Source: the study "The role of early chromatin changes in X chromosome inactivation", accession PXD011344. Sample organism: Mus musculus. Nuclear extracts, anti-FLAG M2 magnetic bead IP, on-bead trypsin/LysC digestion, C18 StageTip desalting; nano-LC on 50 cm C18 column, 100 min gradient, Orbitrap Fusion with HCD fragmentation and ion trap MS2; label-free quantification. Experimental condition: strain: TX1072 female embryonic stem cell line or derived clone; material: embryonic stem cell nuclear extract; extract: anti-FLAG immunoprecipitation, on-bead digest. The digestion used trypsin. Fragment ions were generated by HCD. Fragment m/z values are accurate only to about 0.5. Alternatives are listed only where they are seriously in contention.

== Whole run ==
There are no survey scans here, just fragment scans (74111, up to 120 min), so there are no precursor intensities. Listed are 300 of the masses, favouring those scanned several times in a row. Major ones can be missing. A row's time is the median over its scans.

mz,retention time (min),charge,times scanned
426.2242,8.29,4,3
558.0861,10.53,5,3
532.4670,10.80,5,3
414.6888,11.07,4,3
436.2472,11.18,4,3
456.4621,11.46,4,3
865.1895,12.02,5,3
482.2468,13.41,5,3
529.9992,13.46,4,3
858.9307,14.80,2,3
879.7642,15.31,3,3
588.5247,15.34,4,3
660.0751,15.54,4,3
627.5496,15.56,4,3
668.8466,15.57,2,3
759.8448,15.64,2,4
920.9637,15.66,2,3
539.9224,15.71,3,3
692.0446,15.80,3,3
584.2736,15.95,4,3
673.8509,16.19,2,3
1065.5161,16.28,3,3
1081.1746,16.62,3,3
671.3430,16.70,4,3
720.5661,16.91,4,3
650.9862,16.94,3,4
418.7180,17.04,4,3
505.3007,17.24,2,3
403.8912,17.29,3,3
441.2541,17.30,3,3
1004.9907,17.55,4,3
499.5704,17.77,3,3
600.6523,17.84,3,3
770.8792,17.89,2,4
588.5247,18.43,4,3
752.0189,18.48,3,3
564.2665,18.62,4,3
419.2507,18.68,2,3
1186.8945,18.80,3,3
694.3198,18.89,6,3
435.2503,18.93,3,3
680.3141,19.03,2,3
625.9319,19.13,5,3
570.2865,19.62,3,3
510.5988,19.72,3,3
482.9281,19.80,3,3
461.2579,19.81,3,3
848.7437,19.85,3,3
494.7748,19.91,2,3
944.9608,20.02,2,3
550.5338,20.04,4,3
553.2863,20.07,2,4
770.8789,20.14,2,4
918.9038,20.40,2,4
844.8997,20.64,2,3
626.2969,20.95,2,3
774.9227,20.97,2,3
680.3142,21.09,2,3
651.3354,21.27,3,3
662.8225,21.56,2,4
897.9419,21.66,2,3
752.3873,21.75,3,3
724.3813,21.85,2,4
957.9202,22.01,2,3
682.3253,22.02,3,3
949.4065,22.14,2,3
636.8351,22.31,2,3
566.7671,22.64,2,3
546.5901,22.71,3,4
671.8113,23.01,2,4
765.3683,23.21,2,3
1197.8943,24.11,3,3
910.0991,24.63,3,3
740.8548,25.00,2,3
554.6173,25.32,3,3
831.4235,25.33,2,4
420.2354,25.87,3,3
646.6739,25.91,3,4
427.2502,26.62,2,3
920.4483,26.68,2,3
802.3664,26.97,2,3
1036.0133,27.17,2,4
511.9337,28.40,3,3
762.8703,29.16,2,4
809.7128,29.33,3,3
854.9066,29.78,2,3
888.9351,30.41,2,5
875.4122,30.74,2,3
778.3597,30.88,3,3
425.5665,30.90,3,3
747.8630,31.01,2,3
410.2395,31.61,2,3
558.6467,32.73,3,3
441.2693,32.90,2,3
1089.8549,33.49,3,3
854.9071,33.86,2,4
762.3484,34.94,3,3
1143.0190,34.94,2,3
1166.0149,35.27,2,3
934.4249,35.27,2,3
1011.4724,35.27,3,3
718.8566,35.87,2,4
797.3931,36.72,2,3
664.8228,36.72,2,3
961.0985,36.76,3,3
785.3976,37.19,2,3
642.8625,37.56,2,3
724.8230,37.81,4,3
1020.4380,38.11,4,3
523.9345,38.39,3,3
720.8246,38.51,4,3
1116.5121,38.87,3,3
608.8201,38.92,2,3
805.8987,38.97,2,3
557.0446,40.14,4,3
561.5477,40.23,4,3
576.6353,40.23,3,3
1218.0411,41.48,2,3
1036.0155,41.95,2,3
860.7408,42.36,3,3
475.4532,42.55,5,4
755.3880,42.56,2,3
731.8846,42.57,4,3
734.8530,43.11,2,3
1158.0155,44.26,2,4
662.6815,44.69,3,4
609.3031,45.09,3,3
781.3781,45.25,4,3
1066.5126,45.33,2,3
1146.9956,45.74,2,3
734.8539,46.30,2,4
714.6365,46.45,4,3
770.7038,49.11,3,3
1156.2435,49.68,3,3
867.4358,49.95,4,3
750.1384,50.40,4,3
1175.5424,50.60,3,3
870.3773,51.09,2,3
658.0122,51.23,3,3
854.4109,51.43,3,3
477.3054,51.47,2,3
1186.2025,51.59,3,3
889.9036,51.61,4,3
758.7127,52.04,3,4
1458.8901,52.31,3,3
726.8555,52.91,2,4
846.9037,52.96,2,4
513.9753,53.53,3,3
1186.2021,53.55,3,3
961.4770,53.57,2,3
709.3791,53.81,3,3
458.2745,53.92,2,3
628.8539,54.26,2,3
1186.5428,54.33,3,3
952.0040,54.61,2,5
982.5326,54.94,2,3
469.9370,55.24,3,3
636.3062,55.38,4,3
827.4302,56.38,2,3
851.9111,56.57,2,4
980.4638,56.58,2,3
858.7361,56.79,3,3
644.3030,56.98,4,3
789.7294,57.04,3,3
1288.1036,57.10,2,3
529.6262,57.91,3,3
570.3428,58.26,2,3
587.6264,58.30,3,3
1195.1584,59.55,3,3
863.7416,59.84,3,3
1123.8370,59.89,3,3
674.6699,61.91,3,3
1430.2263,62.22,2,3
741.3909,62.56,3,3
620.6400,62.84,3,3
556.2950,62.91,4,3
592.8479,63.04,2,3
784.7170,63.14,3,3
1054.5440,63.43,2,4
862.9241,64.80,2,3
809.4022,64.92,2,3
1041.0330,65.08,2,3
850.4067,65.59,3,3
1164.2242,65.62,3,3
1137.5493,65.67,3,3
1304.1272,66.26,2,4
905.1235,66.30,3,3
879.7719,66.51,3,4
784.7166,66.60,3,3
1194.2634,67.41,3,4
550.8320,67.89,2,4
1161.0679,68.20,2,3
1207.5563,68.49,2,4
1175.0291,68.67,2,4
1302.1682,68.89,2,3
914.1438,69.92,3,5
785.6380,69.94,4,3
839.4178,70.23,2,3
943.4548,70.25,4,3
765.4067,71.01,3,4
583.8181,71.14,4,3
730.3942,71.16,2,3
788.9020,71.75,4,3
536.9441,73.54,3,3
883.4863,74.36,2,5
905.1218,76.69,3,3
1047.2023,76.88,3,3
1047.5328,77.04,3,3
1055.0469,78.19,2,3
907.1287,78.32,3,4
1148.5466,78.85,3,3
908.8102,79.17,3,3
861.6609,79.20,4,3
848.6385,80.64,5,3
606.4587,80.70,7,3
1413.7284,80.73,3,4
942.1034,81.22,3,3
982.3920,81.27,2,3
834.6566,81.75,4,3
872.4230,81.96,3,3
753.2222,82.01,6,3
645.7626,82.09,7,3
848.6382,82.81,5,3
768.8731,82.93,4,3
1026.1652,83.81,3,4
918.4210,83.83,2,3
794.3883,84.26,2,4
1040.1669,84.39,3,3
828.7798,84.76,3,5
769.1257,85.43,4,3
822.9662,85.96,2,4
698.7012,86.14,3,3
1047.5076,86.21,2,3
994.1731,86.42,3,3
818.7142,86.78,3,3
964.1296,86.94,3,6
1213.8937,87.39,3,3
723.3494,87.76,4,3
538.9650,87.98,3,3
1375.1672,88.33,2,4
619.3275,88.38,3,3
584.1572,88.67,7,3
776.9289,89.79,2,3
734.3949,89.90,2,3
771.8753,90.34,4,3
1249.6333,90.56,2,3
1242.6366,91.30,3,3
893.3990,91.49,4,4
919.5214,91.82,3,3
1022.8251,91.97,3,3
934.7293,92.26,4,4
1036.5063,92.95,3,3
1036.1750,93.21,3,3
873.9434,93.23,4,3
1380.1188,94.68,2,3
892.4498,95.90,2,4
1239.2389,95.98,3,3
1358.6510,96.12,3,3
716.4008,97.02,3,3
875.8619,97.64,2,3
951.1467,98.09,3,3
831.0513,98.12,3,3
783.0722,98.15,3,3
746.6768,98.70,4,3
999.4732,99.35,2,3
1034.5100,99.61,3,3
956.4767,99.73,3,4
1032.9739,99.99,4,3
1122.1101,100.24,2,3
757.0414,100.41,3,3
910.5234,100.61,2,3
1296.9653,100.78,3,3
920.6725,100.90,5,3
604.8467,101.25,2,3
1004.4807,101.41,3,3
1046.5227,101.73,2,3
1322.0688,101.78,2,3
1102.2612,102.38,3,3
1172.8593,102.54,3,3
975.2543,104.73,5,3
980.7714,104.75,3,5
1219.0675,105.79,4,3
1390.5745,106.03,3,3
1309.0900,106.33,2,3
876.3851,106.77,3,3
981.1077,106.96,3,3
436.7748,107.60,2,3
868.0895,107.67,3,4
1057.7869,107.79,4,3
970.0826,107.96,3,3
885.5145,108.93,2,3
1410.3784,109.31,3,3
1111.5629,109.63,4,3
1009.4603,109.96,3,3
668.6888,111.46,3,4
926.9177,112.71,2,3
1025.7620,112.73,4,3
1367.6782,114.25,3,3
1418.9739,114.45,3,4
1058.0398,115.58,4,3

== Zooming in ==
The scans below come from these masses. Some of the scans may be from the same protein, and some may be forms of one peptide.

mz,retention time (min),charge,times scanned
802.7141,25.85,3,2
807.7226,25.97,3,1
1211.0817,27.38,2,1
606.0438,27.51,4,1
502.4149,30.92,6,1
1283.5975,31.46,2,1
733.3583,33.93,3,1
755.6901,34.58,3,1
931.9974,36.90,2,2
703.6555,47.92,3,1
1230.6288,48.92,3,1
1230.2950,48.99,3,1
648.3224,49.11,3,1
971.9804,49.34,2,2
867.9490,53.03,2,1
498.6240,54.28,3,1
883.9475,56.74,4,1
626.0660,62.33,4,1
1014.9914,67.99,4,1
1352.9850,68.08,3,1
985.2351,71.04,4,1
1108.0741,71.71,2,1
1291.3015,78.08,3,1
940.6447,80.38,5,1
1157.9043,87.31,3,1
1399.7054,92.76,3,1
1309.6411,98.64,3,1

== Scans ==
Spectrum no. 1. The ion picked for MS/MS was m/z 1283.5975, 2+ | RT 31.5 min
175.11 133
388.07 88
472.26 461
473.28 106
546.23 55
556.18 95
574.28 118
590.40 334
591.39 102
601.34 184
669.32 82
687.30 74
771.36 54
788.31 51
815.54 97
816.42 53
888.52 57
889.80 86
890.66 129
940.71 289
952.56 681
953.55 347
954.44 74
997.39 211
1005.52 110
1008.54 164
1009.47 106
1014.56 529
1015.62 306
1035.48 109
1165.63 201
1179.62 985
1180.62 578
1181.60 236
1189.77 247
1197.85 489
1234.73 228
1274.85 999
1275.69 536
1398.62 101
Proposed peptide: GDQSWITKHDDSEDHTIEPLSR
Probability correct: 0.99
From: Zinc finger protein 185 (Zfp185, G5E8W8)
Assignments:
p-H2O 2+: 1274.85
y8: 952.56
y20 2+: 1197.85
y4: 472.26
y8 iso1: 953.55
y16 2+: 940.71
y17 2+: 997.39
y5: 601.34
y1: 175.11
b5: 574.28
b9-H2O: 1035.48
y4 iso1: 473.28
y12: 1398.62
y7: 815.54
b5-H2O: 556.18
b4: 388.07
y15 2+: 889.80
b6-H2O: 669.32
b6: 687.30
a8: 888.52
a5: 546.23
b7-NH3: 771.36
y7 iso1: 816.42
b7: 788.31

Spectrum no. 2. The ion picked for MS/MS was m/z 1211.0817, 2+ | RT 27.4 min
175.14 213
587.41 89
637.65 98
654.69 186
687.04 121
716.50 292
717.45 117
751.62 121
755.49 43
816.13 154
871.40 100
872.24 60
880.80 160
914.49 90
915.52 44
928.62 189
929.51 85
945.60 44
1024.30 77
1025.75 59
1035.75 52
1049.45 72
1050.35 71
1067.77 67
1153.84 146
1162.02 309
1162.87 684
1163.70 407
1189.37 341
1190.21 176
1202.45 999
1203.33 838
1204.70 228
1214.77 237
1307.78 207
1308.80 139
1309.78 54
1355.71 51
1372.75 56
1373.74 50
Proposed peptide: SSISGTEEEEVPFTPDEQKRR
Probability correct: 0.99
From: Zinc finger protein 185 (Zfp185, G5E8W8)
Assignments:
p-H2O 2+: 1202.45
y5: 716.50
b2 or y1: 175.14
y7: 928.62
y14 2+: 880.80
y13 2+: 816.13
y12 2+: 751.62
y11 2+: 687.04
y5 iso1: 717.45
y14-H2O 2+: 871.40
y10 2+: 637.65
y4: 587.41
y7 iso1: 929.51
y17 2+: 1024.30
b10: 1049.45
y18 2+: 1067.77
y11: 1372.75
y11-NH3: 1355.71
y11 iso1: 1373.74

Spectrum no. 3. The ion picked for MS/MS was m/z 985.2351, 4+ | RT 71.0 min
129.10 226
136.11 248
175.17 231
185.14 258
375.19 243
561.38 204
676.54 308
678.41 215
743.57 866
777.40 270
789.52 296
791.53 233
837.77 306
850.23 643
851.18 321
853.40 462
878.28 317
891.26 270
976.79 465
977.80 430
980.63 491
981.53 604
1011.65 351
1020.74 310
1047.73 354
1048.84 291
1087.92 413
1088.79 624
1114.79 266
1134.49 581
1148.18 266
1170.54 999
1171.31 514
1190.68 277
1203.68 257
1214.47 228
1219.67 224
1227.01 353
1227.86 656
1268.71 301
Proposed peptide: LALQLHPDRNPDDPQAQEKFQDLGAAYEVLSDSEK
Probability correct: 0.90
From: DnaJ homolog subfamily B member 11 (Dnajb11, Q99KV1)
Assignments:
b13 2+ or y20 3+: 743.57
p-H2O 4+: 980.63
b22 3+: 853.40
b29 3+: 1087.92
y22 2+: 1227.01
b6: 676.54
y12: 1268.71
y7: 777.40
b16 2+ or b23 3+: 891.26
y20 2+: 1114.79
b2: 185.14
Y immonium: 136.11
y32 3+: 1214.47
y1-H2O: 129.10
y6: 678.41

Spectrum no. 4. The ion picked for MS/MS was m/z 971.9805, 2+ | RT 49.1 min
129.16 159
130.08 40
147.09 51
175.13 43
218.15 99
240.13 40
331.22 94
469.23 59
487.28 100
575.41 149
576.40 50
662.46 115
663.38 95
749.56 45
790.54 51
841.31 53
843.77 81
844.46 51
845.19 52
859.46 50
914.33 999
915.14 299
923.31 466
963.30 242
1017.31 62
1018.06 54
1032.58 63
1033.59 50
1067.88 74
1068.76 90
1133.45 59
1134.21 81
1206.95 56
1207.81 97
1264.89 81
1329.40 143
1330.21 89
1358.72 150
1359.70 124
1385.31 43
Proposed peptide: KTTSS(+79.97)PTQELQSPFLAK
Probability correct: 0.60
Alternatives: KTTS(+79.97)SPTQELQSPFLAK (prob. 0.15); KT(+79.97)TSSPTQELQSPFLAK (prob. 0.10); KTT(+79.97)SSPTQELQSPFLAK (prob. 0.10)
From: Zinc finger protein 185 (Zfp185, G5E8W8)
Assignments (first sequence):
p-H3PO4 2+: 923.31
p-H2O 2+: 963.30
y1-H2O: 129.16
y12: 1358.72
y5: 575.41
y12 iso1: 1359.70
y6: 662.46
b5-H3PO4: 487.28
y2: 218.15
b3 or y3: 331.22
y9: 1032.58
y1: 147.09
y7: 790.54
y9 iso1: 1033.59
y5 iso1: 576.40

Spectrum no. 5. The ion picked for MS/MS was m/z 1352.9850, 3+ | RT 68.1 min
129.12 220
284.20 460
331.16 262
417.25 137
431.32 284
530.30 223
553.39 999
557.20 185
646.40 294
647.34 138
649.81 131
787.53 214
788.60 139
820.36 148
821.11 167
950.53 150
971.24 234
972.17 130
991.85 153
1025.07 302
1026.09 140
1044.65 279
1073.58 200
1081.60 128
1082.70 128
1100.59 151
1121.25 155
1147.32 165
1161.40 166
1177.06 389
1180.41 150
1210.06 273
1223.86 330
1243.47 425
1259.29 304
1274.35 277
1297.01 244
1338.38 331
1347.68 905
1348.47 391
Proposed peptide: GILFVKEYMNTSEVSSGKPVSSHCDSPSSIEDSLDLAK
Probability correct: 0.90
From: Zinc finger protein 185 (Zfp185, G5E8W8)
Assignments:
b3: 284.20
y24 2+: 1223.86
y6: 646.40
b4: 431.32
y3: 331.16
b5: 530.30
y1-H2O: 129.12
b7: 787.53
y10-NH3: 1073.58
b8: 950.53
y23 2+: 1180.41
b7 iso1: 788.60
y6 iso1: 647.34
b9: 1081.60

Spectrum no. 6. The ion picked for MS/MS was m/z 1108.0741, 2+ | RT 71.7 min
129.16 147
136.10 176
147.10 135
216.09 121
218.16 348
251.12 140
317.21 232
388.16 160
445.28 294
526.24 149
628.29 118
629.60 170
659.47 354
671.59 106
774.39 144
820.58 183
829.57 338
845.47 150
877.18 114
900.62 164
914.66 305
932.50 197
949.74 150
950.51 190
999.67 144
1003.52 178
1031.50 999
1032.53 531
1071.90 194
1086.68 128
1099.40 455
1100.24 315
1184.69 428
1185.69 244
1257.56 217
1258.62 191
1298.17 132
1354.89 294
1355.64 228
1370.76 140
Proposed peptide: VSSGRDLNCVPEIADTLGAVAK
Probability correct: 0.99
From: Protein arginine N-methyltransferase 5 (Prmt5, Q8CIG8)
Assignments:
b10: 1031.50
b10 iso1: 1032.53
p-H2O 2+: 1099.40
y12: 1184.69
y7: 659.47
y2: 218.16
b8 or b16 2+: 829.57
b18 2+: 914.66
y5: 445.28
y12 iso1: 1185.69
y3: 317.21
b12: 1257.56
b9: 932.50
b12 iso1: 1258.62
a10: 1003.52
b12 2+: 629.60
y4: 388.16
y9: 845.47
y1-H2O: 129.16
b20 2+: 999.67
y8: 774.39
b13: 1370.76
y1: 147.10

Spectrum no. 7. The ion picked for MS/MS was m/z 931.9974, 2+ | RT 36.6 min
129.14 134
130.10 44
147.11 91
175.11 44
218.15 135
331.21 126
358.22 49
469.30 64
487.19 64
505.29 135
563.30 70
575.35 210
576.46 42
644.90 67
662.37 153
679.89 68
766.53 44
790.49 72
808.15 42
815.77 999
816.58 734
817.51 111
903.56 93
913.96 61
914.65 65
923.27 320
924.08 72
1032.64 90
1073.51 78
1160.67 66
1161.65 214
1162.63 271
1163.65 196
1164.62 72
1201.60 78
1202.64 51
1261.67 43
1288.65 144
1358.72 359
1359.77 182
Proposed peptide: KTTSSPTQELQSPFLAK
Probability correct: 0.99
From: Zinc finger protein 185 (Zfp185, G5E8W8)
Assignments:
y12: 1358.72
p-H2O 2+: 923.27
y5: 575.35
y12 iso1: 1359.77
y6: 662.37
b12: 1288.65
b5: 505.29
y2: 218.15
y1-H2O: 129.14
b3 or y3: 331.21
y8: 903.56
y1: 147.11
y9: 1032.64
b11: 1201.60
b10: 1073.51
y7: 790.49
y12 2+: 679.89
b12 2+: 644.90
y10: 1160.67
b5-H2O: 487.19
b11 iso1: 1202.64
y11: 1261.67
y5 iso1: 576.46

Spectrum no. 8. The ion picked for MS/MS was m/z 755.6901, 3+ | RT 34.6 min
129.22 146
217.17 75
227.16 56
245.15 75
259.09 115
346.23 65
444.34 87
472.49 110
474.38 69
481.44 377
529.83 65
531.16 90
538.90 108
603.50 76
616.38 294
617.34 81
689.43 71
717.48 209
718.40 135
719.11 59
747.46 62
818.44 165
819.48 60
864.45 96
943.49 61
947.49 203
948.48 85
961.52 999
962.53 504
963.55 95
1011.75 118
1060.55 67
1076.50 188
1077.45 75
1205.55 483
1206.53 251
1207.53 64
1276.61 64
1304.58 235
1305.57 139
Proposed peptide: RSSISGTEEEEVPFTPDEQK
Probability correct: 0.99
From: Zinc finger protein 185 (Zfp185, G5E8W8)
Assignments:
y8: 961.52
y8 iso1: 962.53
b11: 1205.55
y8 2+: 481.44
y5: 616.38
b11 iso1: 1206.53
b12: 1304.58
y6: 717.48
b9: 947.49
b10: 1076.50
b8: 818.44
a1 or y1-H2O: 129.22
b12 iso1: 1305.57
y18 2+: 1011.75
b10 2+: 538.90
y7: 864.45
y9 2+ or b5: 531.16
b4: 444.34
b9 iso1: 948.48
y5 iso1: 617.34
b11 2+: 603.50
b10 iso1: 1077.45
b7: 689.43
b9 2+: 474.38
y9: 1060.55
b10-H2O 2+: 529.83
a12: 1276.61
y8-H2O: 943.49
b8 iso1: 819.48
b2-NH3: 227.16

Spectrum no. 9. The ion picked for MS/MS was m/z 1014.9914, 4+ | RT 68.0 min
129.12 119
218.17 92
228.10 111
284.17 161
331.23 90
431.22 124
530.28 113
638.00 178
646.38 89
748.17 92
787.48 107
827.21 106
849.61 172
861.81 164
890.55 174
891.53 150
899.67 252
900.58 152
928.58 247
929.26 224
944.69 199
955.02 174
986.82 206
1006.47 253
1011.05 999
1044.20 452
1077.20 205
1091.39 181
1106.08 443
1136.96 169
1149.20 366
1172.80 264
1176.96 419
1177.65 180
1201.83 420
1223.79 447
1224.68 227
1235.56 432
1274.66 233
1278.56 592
The same neutral mass as scan 5, in a different charge state and at about the same time. The peaks in common include scan 5's b3, b4, b5, b7, y3, y6 and y24 2+.
Proposed peptide: GILFVKEYMNTSEVSSGKPVSSHCDSPSSIEDSLDLAK
Probability correct: 0.90
From: Zinc finger protein 185 (Zfp185, G5E8W8)
Assignments:
b11-H2O: 1278.56
y20 2+: 1044.20
y24 2+: 1223.79
y33 3+: 1176.96
b25 3+: 899.67
b26 3+: 928.58
y12: 1274.66
y11: 1177.65
y12 2+: 638.00
y8: 890.55
y28 3+ or b27-H2O 3+: 955.02
y22 2+: 1136.96
b3: 284.17
b4: 431.22
y1-H2O: 129.12
b5: 530.28
b7: 787.48
y2: 218.17
y3: 331.23
y6: 646.38

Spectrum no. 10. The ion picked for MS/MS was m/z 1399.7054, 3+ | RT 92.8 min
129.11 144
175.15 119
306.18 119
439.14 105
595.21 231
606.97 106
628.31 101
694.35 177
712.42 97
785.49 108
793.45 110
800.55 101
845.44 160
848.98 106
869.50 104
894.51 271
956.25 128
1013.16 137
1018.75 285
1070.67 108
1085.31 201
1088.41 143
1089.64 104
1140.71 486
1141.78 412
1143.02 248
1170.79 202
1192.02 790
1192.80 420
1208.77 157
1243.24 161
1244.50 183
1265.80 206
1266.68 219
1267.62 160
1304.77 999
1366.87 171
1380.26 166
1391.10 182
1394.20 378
Proposed peptide: IRLYAVEKNPNAVVTLENWQFEEWGSQVTVVSSDMR as its M+2 isotope
Probability correct: 0.80
Alternatives: IRLYAVEKN(+0.98)PNAVVTLENWQFEEWGSQVTVVSSDMR as its M+1 isotope (prob. 0.05)
From: Protein arginine N-methyltransferase 5 (Prmt5, Q8CIG8)
Assignments (first sequence):
y8: 894.51
y5: 595.21
y12: 1265.80
y6: 694.35
b7: 845.44
y11: 1208.77
b18 2+: 1013.16
b17 2+: 956.25
y2: 306.18
y1: 175.15
y7: 793.45
b9-NH3: 1070.67

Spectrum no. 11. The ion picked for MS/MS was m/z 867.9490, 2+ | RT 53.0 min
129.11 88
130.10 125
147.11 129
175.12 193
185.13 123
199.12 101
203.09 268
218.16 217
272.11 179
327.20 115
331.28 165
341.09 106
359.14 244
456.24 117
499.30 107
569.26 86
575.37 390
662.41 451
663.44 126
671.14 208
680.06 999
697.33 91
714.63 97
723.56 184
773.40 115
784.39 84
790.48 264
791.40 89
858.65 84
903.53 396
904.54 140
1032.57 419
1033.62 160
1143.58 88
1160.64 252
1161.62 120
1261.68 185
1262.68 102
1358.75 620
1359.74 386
Compared with scan 7, the neutral mass is about 128.10 Da lighter. Recurring here: that scan's y6, y7, y8, y9, y10, y11, y12 and y12 2+.
Proposed peptide: TTSSPTQELQSPFLAK
Probability correct: 0.99
From: Zinc finger protein 185 (Zfp185, G5E8W8)
Assignments:
y12 2+: 680.06
y12: 1358.75
y6: 662.41
y9: 1032.57
y8: 903.53
y5: 575.37
y12 iso1: 1359.74
b2: 203.09
y7: 790.48
y10: 1160.64
b4-H2O: 359.14
y2: 218.16
a2: 175.12
y11: 1261.68
y13 2+: 723.56
b3-H2O: 272.11
y3: 331.28
y9 iso1: 1033.62
y8 iso1: 904.54
y1: 147.11
y6 iso1: 663.44
y1-NH3: 130.10
b2-H2O: 185.13
y10 iso1: 1161.62
b5-H2O: 456.24
y7-NH3: 773.40
y11 iso1: 1262.68
y13-H2O 2+: 714.63
y7 iso1: 791.40
y10-NH3 or b11-NH3: 1143.58
y1-H2O: 129.11

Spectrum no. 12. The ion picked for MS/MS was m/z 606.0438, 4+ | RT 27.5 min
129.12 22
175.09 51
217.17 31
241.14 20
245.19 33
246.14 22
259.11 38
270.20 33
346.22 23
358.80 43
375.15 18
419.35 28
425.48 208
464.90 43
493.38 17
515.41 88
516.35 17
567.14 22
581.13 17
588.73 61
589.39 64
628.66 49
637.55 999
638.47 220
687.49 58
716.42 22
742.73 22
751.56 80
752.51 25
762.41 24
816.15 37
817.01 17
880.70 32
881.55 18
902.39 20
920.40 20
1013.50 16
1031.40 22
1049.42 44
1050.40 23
The same neutral mass as scan 2, in a different charge state and at about the same time. Shared peaks include scan 2's b10, y5, y10 2+, y12 2+, y13 2+ and y14 2+.
Proposed peptide: SSISGTEEEEVPFTPDEQKRR
Probability correct: 0.99
From: Zinc finger protein 185 (Zfp185, G5E8W8)
Assignments:
y10 2+: 637.55
y10 3+: 425.48
y8 2+ or b6-H2O: 515.41
y12 2+: 751.56
b10: 1049.42
y5 2+: 358.80
y7 2+: 464.90
y13 2+: 816.15
b3-H2O: 270.20
y14 2+: 880.70
b10 iso1: 1050.40
y5: 716.42
b10-H2O: 1031.40
b9-H2O: 902.39
b9: 920.40
b4: 375.15

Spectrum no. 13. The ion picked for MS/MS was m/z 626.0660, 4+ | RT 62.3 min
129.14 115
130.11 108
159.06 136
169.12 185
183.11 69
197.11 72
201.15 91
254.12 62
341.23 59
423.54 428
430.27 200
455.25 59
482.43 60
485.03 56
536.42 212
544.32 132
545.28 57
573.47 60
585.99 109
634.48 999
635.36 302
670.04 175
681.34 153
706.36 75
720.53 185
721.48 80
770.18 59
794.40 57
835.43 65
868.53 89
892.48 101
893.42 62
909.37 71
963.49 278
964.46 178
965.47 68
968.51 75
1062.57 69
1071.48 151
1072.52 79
Proposed peptide: KVWYEWAVTAPVCSSIHNPTGR
Probability correct: 0.99
From: Protein arginine N-methyltransferase 5 (Prmt5, Q8CIG8)
Assignments:
y12 2+: 634.48
y12 3+: 423.54
b7: 963.49
y10 2+: 536.42
y4: 430.27
y14 2+: 720.53
b7 iso1: 964.46
y13 2+: 670.04
y6: 681.34
y10: 1071.48
W immonium: 159.06
y5: 544.32
y11 2+: 585.99
b6: 892.48
y10 iso1: 1072.52
b5: 706.36
y9: 968.51
b8: 1062.57
b6 iso1: 893.42
b7 2+: 482.43
y15 2+: 770.18
y6 2+: 341.23
y5 iso1: 545.28
y7: 794.40
y9 2+: 485.03

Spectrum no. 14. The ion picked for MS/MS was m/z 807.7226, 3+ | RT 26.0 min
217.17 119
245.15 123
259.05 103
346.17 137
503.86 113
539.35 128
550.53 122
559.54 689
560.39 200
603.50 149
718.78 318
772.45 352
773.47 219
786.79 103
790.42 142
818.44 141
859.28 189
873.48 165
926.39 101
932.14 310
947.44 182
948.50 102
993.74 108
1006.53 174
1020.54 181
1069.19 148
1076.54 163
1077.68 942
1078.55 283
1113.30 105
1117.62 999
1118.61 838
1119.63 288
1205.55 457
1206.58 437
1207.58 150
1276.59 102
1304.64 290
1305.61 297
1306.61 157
Compared with scan 8, the neutral mass is about 156.10 Da heavier. Shared peaks include scan 8's b8, b9, b10, b11, b11 2+ and b12. Moved by the same mass, divided by the ion's charge: that scan's y5 to 772.45 (y6 here), y6 to 873.48 (y7 here), y7 to 1020.54 (y8 here), y8 to 1117.62 (y9 here), y8 2+ to 559.54 (y9 2+ here).
Proposed peptide: RSSISGTEEEEVPFTPDEQKR
Probability correct: 0.90
From: Zinc finger protein 185 (Zfp185, G5E8W8)
Assignments:
y9: 1117.62
y9 iso1: 1118.61
y9 2+: 559.54
b11: 1205.55
b11 iso1: 1206.58
y6: 772.45
b12 iso1: 1305.61
b12: 1304.64
y6 iso1: 773.47
b9: 947.44
y8: 1020.54
y7: 873.48
b10: 1076.54
b11 2+: 603.50
a8: 790.42
b8: 818.44
b9 iso1: 948.50

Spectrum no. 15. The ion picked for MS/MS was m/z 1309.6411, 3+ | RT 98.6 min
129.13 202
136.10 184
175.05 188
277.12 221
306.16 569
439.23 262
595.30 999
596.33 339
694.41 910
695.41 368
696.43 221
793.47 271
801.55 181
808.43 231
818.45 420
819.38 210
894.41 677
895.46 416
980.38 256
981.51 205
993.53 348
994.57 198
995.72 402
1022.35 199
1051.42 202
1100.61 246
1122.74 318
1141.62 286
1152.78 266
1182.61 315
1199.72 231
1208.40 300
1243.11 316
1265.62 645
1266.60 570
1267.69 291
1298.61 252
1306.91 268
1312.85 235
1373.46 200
Proposed peptide: LYAVEKNPNAVVTLENWQFEEWGSQVTVVSSDMR as its M+1 isotope
Probability correct: 0.85
From: Protein arginine N-methyltransferase 5 (Prmt5, Q8CIG8)
Assignments:
y5: 595.30
y6: 694.41
y8: 894.41
y12: 1265.62
y12 iso1: 1266.60
y2: 306.16
b7: 818.45
y8 iso1: 895.46
y6 iso1: 695.41
y9: 993.53
y5 iso1: 596.33
b11-NH3: 1182.61
y7: 793.47
b12: 1298.61
b10: 1100.61
b11: 1199.72
b2: 277.12
b7 iso1: 819.38
y9 iso1: 994.57
y1: 175.05
Y immonium: 136.10

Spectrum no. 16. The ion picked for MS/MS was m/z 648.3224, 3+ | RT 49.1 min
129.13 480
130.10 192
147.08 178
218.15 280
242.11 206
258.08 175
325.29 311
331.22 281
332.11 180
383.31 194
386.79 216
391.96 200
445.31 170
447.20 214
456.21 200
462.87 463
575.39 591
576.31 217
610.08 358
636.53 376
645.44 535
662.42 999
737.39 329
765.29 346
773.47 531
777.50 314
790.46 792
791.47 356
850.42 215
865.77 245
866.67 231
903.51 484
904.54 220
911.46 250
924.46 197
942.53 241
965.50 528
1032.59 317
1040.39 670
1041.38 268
Against scan 7, this peptide measures about 79.97 Da heavier. Shared peaks include scan 7's y1, y2, y5, y6, y7, y8 and y9.
Proposed peptide: KTTSS(+79.97)PTQELQSPFLAK
Probability correct: 0.65
Alternatives: KTTS(+79.97)SPTQELQSPFLAK (prob. 0.15); KTT(+79.97)SSPTQELQSPFLAK (prob. 0.05); KT(+79.97)TSSPTQELQSPFLAK (prob. 0.05)
From: Zinc finger protein 185 (Zfp185, G5E8W8)
Assignments (first sequence):
y6: 662.42
y7: 790.46
b9: 1040.39
y5: 575.39
y7-NH3: 773.47
y8: 903.51
y1-H2O: 129.13
y7 iso1: 791.47
b7-H2O: 765.29
y9: 1032.59
y3 or b3: 331.22
y2: 218.15
b9 iso1: 1041.38
b8: 911.46
b9-H3PO4: 942.53
y8 iso1: 904.54
y5 iso1: 576.31
b16-H3PO4 2+: 850.42
b8-H2O 2+: 447.20
b8 2+: 456.21
y1: 147.08

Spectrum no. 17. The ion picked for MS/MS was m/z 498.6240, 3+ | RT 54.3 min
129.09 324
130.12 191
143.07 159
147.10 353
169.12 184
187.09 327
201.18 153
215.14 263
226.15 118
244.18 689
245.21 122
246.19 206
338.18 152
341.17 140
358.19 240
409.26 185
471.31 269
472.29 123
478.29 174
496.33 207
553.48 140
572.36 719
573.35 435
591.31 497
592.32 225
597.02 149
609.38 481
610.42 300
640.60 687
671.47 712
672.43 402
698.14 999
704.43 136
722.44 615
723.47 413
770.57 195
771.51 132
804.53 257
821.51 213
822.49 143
Proposed peptide: VDSSSTIKGILFVK
Probability correct: 0.99
From: Zinc finger protein 185 (Zfp185, G5E8W8)
Assignments:
y13 2+: 698.14
y12 2+: 640.60
y1: 147.10
a2: 187.09
y1-H2O: 129.09
b2: 215.14
y7: 804.53
y2: 246.19
y11 2+: 597.02
y10 2+: 553.48

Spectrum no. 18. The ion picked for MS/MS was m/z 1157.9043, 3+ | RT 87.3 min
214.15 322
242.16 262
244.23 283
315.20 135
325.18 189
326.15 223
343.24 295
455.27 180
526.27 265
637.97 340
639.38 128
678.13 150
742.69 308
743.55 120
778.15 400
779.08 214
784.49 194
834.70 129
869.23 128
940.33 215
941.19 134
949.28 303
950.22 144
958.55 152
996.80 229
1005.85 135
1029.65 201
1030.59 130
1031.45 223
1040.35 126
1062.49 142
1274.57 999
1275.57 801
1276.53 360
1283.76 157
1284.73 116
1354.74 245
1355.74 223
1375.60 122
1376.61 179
Proposed peptide: QITPPTAELHLVAPDLEALSTPDSCEENNAAPK
Probability correct: 0.90
From: Zinc finger protein 185 (Zfp185, G5E8W8)
Assignments:
y12: 1274.57
y12 iso1: 1275.57
y12 2+: 637.97
a2: 214.15
b18 2+: 949.28
b3: 343.24
y2: 244.23
b2: 242.16
b13-NH3: 1354.74
b19-H2O 2+: 996.80
b13-NH3 iso1: 1355.74
b3-NH3: 326.15
b3-H2O: 325.18
b12-NH3: 1283.76
y10: 1062.49
y3: 315.20
b19 2+ or y29-H2O 3+: 1005.85
y13: 1375.60
b12-NH3 iso1: 1284.73

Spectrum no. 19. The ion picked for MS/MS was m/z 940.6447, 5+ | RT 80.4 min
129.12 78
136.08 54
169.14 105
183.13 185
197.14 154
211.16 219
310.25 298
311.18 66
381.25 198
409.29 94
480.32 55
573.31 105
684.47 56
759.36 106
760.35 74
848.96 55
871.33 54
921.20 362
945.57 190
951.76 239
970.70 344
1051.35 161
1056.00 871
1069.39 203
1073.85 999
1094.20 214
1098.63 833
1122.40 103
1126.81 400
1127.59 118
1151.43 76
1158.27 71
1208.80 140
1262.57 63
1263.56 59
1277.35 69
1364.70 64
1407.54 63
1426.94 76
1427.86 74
Proposed peptide: VPLVAPEDLRDDVIENAPTTHTEEYSGEEKTWMWWHNFR as its M+1 isotope
Probability correct: 0.25
Alternatives: VPLVAPEDLRDDVIEN(+0.98)APTTHTEEYSGEEKTWMWWHNFR (prob. 0.05)
From: a variant or close relative of Protein arginine N-methyltransferase 5 (Prmt5, Q8CIG8), if the peptide is right
Assignments (first sequence):
b20 2+: 1073.85
y25 3+: 1056.00
y27 3+: 1126.81
b3: 310.25
y22 3+: 951.76
y26 3+: 1094.20
a4: 381.25
y6: 945.57
b2: 197.14
y18 2+: 1208.80
y5: 759.36
a2: 169.14
y4: 573.31
b4: 409.29
y22 2+: 1426.94
y17 2+: 1158.27
y19 2+: 1277.35
y8: 1262.57
y8 iso1: 1263.56
b5: 480.32
Y immonium: 136.08

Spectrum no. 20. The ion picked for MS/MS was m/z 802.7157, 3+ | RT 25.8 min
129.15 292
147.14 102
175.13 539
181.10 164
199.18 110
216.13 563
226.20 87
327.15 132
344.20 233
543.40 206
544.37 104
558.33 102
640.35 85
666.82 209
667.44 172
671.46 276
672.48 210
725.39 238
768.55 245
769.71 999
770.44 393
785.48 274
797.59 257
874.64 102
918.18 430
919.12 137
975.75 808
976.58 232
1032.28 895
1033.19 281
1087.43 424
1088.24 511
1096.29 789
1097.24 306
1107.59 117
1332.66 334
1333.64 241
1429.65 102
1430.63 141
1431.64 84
Proposed peptide: SQQLDSNVAMPKSEDEEGWKK
Probability correct: 0.90
From: Gem-associated protein 2 (Gemin2, Q9CQQ4)
Assignments:
y18 2+: 1032.28
y17 2+: 975.75
y19 2+: 1096.29
b2: 216.13
y16 2+: 918.18
y11: 1332.66
y1-H2O: 129.15
y11 iso1: 1333.64
b3: 344.20
y11 2+: 666.82
b3-NH3: 327.15
y9: 1107.59
b2-NH3: 199.18
y1: 147.14
y15 2+: 874.64

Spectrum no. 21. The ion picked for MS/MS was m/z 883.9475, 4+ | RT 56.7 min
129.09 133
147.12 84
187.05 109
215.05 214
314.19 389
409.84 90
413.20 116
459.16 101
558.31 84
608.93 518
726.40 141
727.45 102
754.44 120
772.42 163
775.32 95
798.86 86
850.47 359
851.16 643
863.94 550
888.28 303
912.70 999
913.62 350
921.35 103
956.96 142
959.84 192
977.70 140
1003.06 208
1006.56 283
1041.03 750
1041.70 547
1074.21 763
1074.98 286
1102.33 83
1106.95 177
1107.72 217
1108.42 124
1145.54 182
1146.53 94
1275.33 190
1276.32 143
Proposed peptide: VDVVDEDVLPEKNQEPPALARPDPGLSSSTTEK
Probability correct: 0.90
From: a variant or close relative of Zinc finger protein 185 (Zfp185, G5E8W8)
Assignments:
y18 2+: 912.70
y30 3+: 1074.21
y20 2+ or y29 3+: 1041.03
y17 2+: 863.94
y18 3+: 608.93
b3: 314.19
y24 3+: 850.47
y25 3+: 888.28
y10: 1006.56
b2: 215.05
y27 3+: 959.84
y24 2+: 1275.33
y32 3+: 1145.54
y31 3+: 1106.95
b7: 772.42
y1-H2O: 129.09
b7-H2O: 754.44
b4: 413.20
a2: 187.05
y26 3+: 921.35
y22 3+: 775.32
y1: 147.12

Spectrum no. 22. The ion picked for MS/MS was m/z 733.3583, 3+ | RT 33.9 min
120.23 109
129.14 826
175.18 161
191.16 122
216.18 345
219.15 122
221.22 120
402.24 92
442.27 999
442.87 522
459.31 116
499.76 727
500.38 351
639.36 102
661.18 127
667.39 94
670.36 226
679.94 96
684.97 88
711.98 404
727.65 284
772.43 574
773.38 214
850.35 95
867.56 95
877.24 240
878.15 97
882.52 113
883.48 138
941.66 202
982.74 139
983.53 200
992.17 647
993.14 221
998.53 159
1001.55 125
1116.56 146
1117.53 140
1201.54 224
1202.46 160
Proposed peptide: SKTEFDFNIDTKPSEGPGTK
Probability correct: 0.90
From: Cyclin-dependent kinase-like 5 (Cdkl5, Q3UTQ8)
Assignments:
y5-NH3: 442.27
y1-H2O: 129.14
y18 2+: 992.17
y8: 772.43
b2: 216.18
p-H2O 3+: 727.65
y16 2+: 877.24
y8 iso1: 773.38
y17 2+: 941.66
y11: 1116.56
y9-NH3: 883.48
y10: 1001.55
y5: 459.31
y9-H2O: 882.52
F immonium: 120.23
y4: 402.24
b19 3+: 684.97

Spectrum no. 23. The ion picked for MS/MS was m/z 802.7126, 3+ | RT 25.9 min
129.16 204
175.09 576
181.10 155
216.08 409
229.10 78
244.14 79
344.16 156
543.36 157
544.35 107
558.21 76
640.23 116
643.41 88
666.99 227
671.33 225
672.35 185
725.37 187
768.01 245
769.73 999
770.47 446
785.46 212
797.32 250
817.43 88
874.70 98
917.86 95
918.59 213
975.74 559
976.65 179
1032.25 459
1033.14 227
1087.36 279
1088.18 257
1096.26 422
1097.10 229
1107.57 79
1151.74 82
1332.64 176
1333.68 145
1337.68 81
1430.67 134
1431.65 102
The same precursor as scan 20 and at about the same time. Recurring here: that scan's y9, y11, y11 2+, y15 2+, y16 2+, y17 2+, y18 2+ and y19 2+.
Proposed peptide: SQQLDSNVAMPKSEDEEGWKK
Probability correct: 0.90
From: Gem-associated protein 2 (Gemin2, Q9CQQ4)
Assignments:
y17 2+: 975.74
y18 2+: 1032.25
y19 2+: 1096.26
b2: 216.08
y13 2+: 768.01
y11 2+: 666.99
y1-H2O: 129.16
y11: 1332.64
b3: 344.16
y11 iso1: 1333.68
y15 2+: 874.70
y16 2+: 917.86
y14 2+: 817.43
y9: 1107.57
b4 2+: 229.10

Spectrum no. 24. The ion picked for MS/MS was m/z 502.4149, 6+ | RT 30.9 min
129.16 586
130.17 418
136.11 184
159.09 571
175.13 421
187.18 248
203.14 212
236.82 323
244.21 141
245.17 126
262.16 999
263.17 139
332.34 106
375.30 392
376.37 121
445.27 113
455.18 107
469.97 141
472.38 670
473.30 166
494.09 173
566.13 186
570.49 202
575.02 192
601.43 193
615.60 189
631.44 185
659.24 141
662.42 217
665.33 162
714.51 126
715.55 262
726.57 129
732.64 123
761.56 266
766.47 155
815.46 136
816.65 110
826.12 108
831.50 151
Against scan 1, the neutral mass is about 443.27 Da heavier. The peaks in common include scan 1's y1, y4, y5 and y7. Moved by the same mass: scan 1's b4 to 831.50 (b8 here).
Proposed peptide: TTLKGDQSWITKHDDSEDHTIEPLSR
Probability correct: 0.90
From: Zinc finger protein 185 (Zfp185, G5E8W8)
Assignments:
y2: 262.16
y4: 472.38
W immonium: 159.09
y1: 175.13
y3: 375.30
y4 2+: 236.82
b2: 203.14
y5: 601.43
b10 2+: 566.13
y4 iso1: 473.30
y17 3+: 665.33
b8: 831.50
y2-H2O: 244.21
y7: 815.46
y6: 714.51
y3 iso1: 376.37
y14 2+: 826.12

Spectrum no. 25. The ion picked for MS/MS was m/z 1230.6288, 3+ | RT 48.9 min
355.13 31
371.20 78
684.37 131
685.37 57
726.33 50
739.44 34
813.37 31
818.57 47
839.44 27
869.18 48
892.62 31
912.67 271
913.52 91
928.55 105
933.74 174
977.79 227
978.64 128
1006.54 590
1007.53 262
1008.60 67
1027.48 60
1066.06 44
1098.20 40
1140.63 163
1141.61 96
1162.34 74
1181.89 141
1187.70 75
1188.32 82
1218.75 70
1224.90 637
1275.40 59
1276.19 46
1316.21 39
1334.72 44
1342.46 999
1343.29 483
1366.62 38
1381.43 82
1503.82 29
Proposed peptide: RVDVVDEDVLPEKNQEPPALARPDPGLSSSTTEK as its M+1 isotope
Probability correct: 0.40
From: a variant or close relative of Zinc finger protein 185 (Zfp185, G5E8W8), if the peptide is right
Assignments:
b24 2+: 1342.46
y10: 1006.54
y18 2+: 912.67
y10 iso1: 1007.53
b16 2+: 933.74
b10: 1140.63
b33 3+: 1181.89
b6: 684.37
b8: 928.55
b10 iso1: 1141.61
y26 2+: 1381.43
b3: 371.20
y22 2+: 1162.34
y12: 1218.75
b9: 1027.48
y24 2+: 1275.40
b6 iso1: 685.37
b15 2+: 869.18
b19 2+: 1066.06
y21 2+: 1098.20
b12: 1366.62
y7: 739.44
b7: 813.37

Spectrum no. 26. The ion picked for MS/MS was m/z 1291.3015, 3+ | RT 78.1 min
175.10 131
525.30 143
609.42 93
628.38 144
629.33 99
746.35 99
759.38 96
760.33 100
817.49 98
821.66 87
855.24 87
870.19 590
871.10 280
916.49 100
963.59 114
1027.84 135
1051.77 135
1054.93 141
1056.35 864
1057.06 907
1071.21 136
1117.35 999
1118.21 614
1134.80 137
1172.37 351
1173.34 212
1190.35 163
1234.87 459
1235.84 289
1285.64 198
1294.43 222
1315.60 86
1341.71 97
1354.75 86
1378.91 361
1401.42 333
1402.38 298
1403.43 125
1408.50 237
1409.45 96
Proposed peptide: QSVNISLSGCQPAPEGYSPTLQWQQQQVAHFSTVR
Probability correct: 0.90
From: Gem-associated protein 2 (Gemin2, Q9CQQ4)
Assignments:
b11: 1117.35
b21-H2O 2+: 1056.35
b11 iso1: 1118.21
y10: 1172.37
y22 2+: 1294.43
y10 iso1: 1173.34
b5-NH3: 525.30
y18 2+: 1071.21
y17 2+: 1027.84
y1: 175.10
y8: 916.49
y6: 746.35
y7: 817.49
b25-H2O 2+: 1341.71
y5: 609.42

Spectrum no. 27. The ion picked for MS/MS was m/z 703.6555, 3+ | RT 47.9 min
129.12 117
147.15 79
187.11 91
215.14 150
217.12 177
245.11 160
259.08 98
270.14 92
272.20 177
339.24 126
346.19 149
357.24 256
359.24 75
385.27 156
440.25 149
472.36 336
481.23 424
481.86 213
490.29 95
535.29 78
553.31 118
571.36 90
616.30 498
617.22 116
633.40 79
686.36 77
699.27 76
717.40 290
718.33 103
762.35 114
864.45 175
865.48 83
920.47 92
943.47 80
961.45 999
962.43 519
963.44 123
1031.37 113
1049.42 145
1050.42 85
Compared with scan 8, the neutral mass is about 156.10 Da lighter. Recurring here: that scan's y5, y6, y7, y8 and y8 2+. Moved by the same mass: scan 8's b10 to 920.47 (b9 here), b11 to 1049.42 (b10 here).
Proposed peptide: SSISGTEEEEVPFTPDEQK
Probability correct: 0.90
From: Zinc finger protein 185 (Zfp185, G5E8W8)
Assignments:
y8: 961.45
y8 iso1: 962.43
y5: 616.30
y8 2+: 481.23
y6: 717.40
b4-H2O: 357.24
y7: 864.45
b10: 1049.42
y1-H2O: 129.12
y5 iso1: 617.22
b10-H2O: 1031.37
y6 iso1: 718.33
b9: 920.47
b3-H2O: 270.14
b10 iso1: 1050.42
y7 iso1: 865.48
y8-H2O: 943.47
y1: 147.15
y6-H2O: 699.27
y6 2+: 359.24

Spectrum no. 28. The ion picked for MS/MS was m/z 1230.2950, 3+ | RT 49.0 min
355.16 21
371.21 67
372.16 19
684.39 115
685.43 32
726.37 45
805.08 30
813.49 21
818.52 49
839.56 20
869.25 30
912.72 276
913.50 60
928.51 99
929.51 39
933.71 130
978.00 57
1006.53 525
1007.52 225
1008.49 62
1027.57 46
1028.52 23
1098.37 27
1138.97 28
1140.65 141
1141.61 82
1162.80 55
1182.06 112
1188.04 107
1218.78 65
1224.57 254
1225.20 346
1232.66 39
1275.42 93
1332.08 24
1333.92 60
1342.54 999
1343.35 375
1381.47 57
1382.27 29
Against scan 21, this peptide measures about 156.10 Da heavier. The peaks in common include scan 21's y10, y18 2+ and y24 2+. Moved by the same mass: scan 21's b2 to 371.21 (b3 here), b7 to 928.51 (b8 here).
Proposed peptide: RVDVVDEDVLPEKNQEPPALARPDPGLSSSTTEK
Probability correct: 0.90
From: a variant or close relative of Zinc finger protein 185 (Zfp185, G5E8W8)
Assignments:
b24 2+: 1342.54
y10: 1006.53
y18 2+: 912.72
p-H2O 3+: 1224.57
y10 iso1: 1007.52
b10: 1140.65
b16 2+: 933.71
b6: 684.39
b33 3+: 1182.06
b8: 928.51
y24 2+: 1275.42
b10 iso1: 1141.61
b3: 371.21
y12: 1218.78
y26 2+: 1381.47
b9: 1027.57
b8 iso1: 929.51
b6 iso1: 685.43
b14 2+: 805.08
b15 2+: 869.25
y21 2+: 1098.37
b9 iso1: 1028.52
b7: 813.49
b3 iso1: 372.16

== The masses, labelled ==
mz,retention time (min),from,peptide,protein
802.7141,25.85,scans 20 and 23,SQQLDSNVAMPKSEDEEGWKK,Gemin2
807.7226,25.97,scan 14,RSSISGTEEEEVPFTPDEQKR,Zfp185
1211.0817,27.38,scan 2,SSISGTEEEEVPFTPDEQKRR,Zfp185
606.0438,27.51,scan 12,SSISGTEEEEVPFTPDEQKRR,Zfp185
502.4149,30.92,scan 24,TTLKGDQSWITKHDDSEDHTIEPLSR,Zfp185
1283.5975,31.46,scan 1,GDQSWITKHDDSEDHTIEPLSR,Zfp185
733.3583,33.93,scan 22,SKTEFDFNIDTKPSEGPGTK,Cdkl5
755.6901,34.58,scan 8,RSSISGTEEEEVPFTPDEQK,Zfp185
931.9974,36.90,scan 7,KTTSSPTQELQSPFLAK,Zfp185
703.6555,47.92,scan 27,SSISGTEEEEVPFTPDEQK,Zfp185
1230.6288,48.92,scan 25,RVDVVDEDVLPEKNQEPPALARPDPGLSSSTTEK as its M+1 isotope (only a guess),"a variant or close relative of Zfp185, if the peptide is right"
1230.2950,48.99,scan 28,RVDVVDEDVLPEKNQEPPALARPDPGLSSSTTEK,a variant or close relative of Zfp185
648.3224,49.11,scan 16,KTTSS(+79.97)PTQELQSPFLAK (site uncertain),Zfp185
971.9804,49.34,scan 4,KTTSS(+79.97)PTQELQSPFLAK (site uncertain),Zfp185
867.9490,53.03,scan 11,TTSSPTQELQSPFLAK,Zfp185
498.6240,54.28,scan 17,VDSSSTIKGILFVK,Zfp185
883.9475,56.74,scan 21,VDVVDEDVLPEKNQEPPALARPDPGLSSSTTEK,a variant or close relative of Zfp185
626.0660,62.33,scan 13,KVWYEWAVTAPVCSSIHNPTGR,Prmt5
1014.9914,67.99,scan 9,GILFVKEYMNTSEVSSGKPVSSHCDSPSSIEDSLDLAK,Zfp185
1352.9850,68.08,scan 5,GILFVKEYMNTSEVSSGKPVSSHCDSPSSIEDSLDLAK,Zfp185
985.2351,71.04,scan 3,LALQLHPDRNPDDPQAQEKFQDLGAAYEVLSDSEK,Dnajb11
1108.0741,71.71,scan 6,VSSGRDLNCVPEIADTLGAVAK,Prmt5
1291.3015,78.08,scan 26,QSVNISLSGCQPAPEGYSPTLQWQQQQVAHFSTVR,Gemin2
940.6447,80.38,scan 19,VPLVAPEDLRDDVIENAPTTHTEEYSGEEKTWMWWHNFR as its M+1 isotope (only a guess),"a variant or close relative of Prmt5, if the peptide is right"
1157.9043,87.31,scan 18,QITPPTAELHLVAPDLEALSTPDSCEENNAAPK,Zfp185
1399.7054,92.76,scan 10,IRLYAVEKNPNAVVTLENWQFEEWGSQVTVVSSDMR as its M+2 isotope (uncertain),Prmt5
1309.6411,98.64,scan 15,LYAVEKNPNAVVTLENWQFEEWGSQVTVVSSDMR as its M+1 isotope,Prmt5

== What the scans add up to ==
- Scans 1, 2, 4, 5, 7, 8, 9, 11, 12, 14, 16, 17, 18, 21, 24, 27 and 28: 13 peptides of Zinc finger protein 185 (Zfp185, G5E8W8) or of its close relatives. Scan 25 may belong here too.
- Scans 6, 10, 13 and 15: 4 peptides of Protein arginine N-methyltransferase 5 (Prmt5, Q8CIG8). These scans cover residues 14-35, 386-421 and 610-631 of its 637 residues. Scan 19 may belong here too.
- Scans 20, 23 and 26: 2 peptides of Gem-associated protein 2 (Gemin2, Q9CQQ4). These scans cover residues 69-103 and 115-135 of its 269 residues.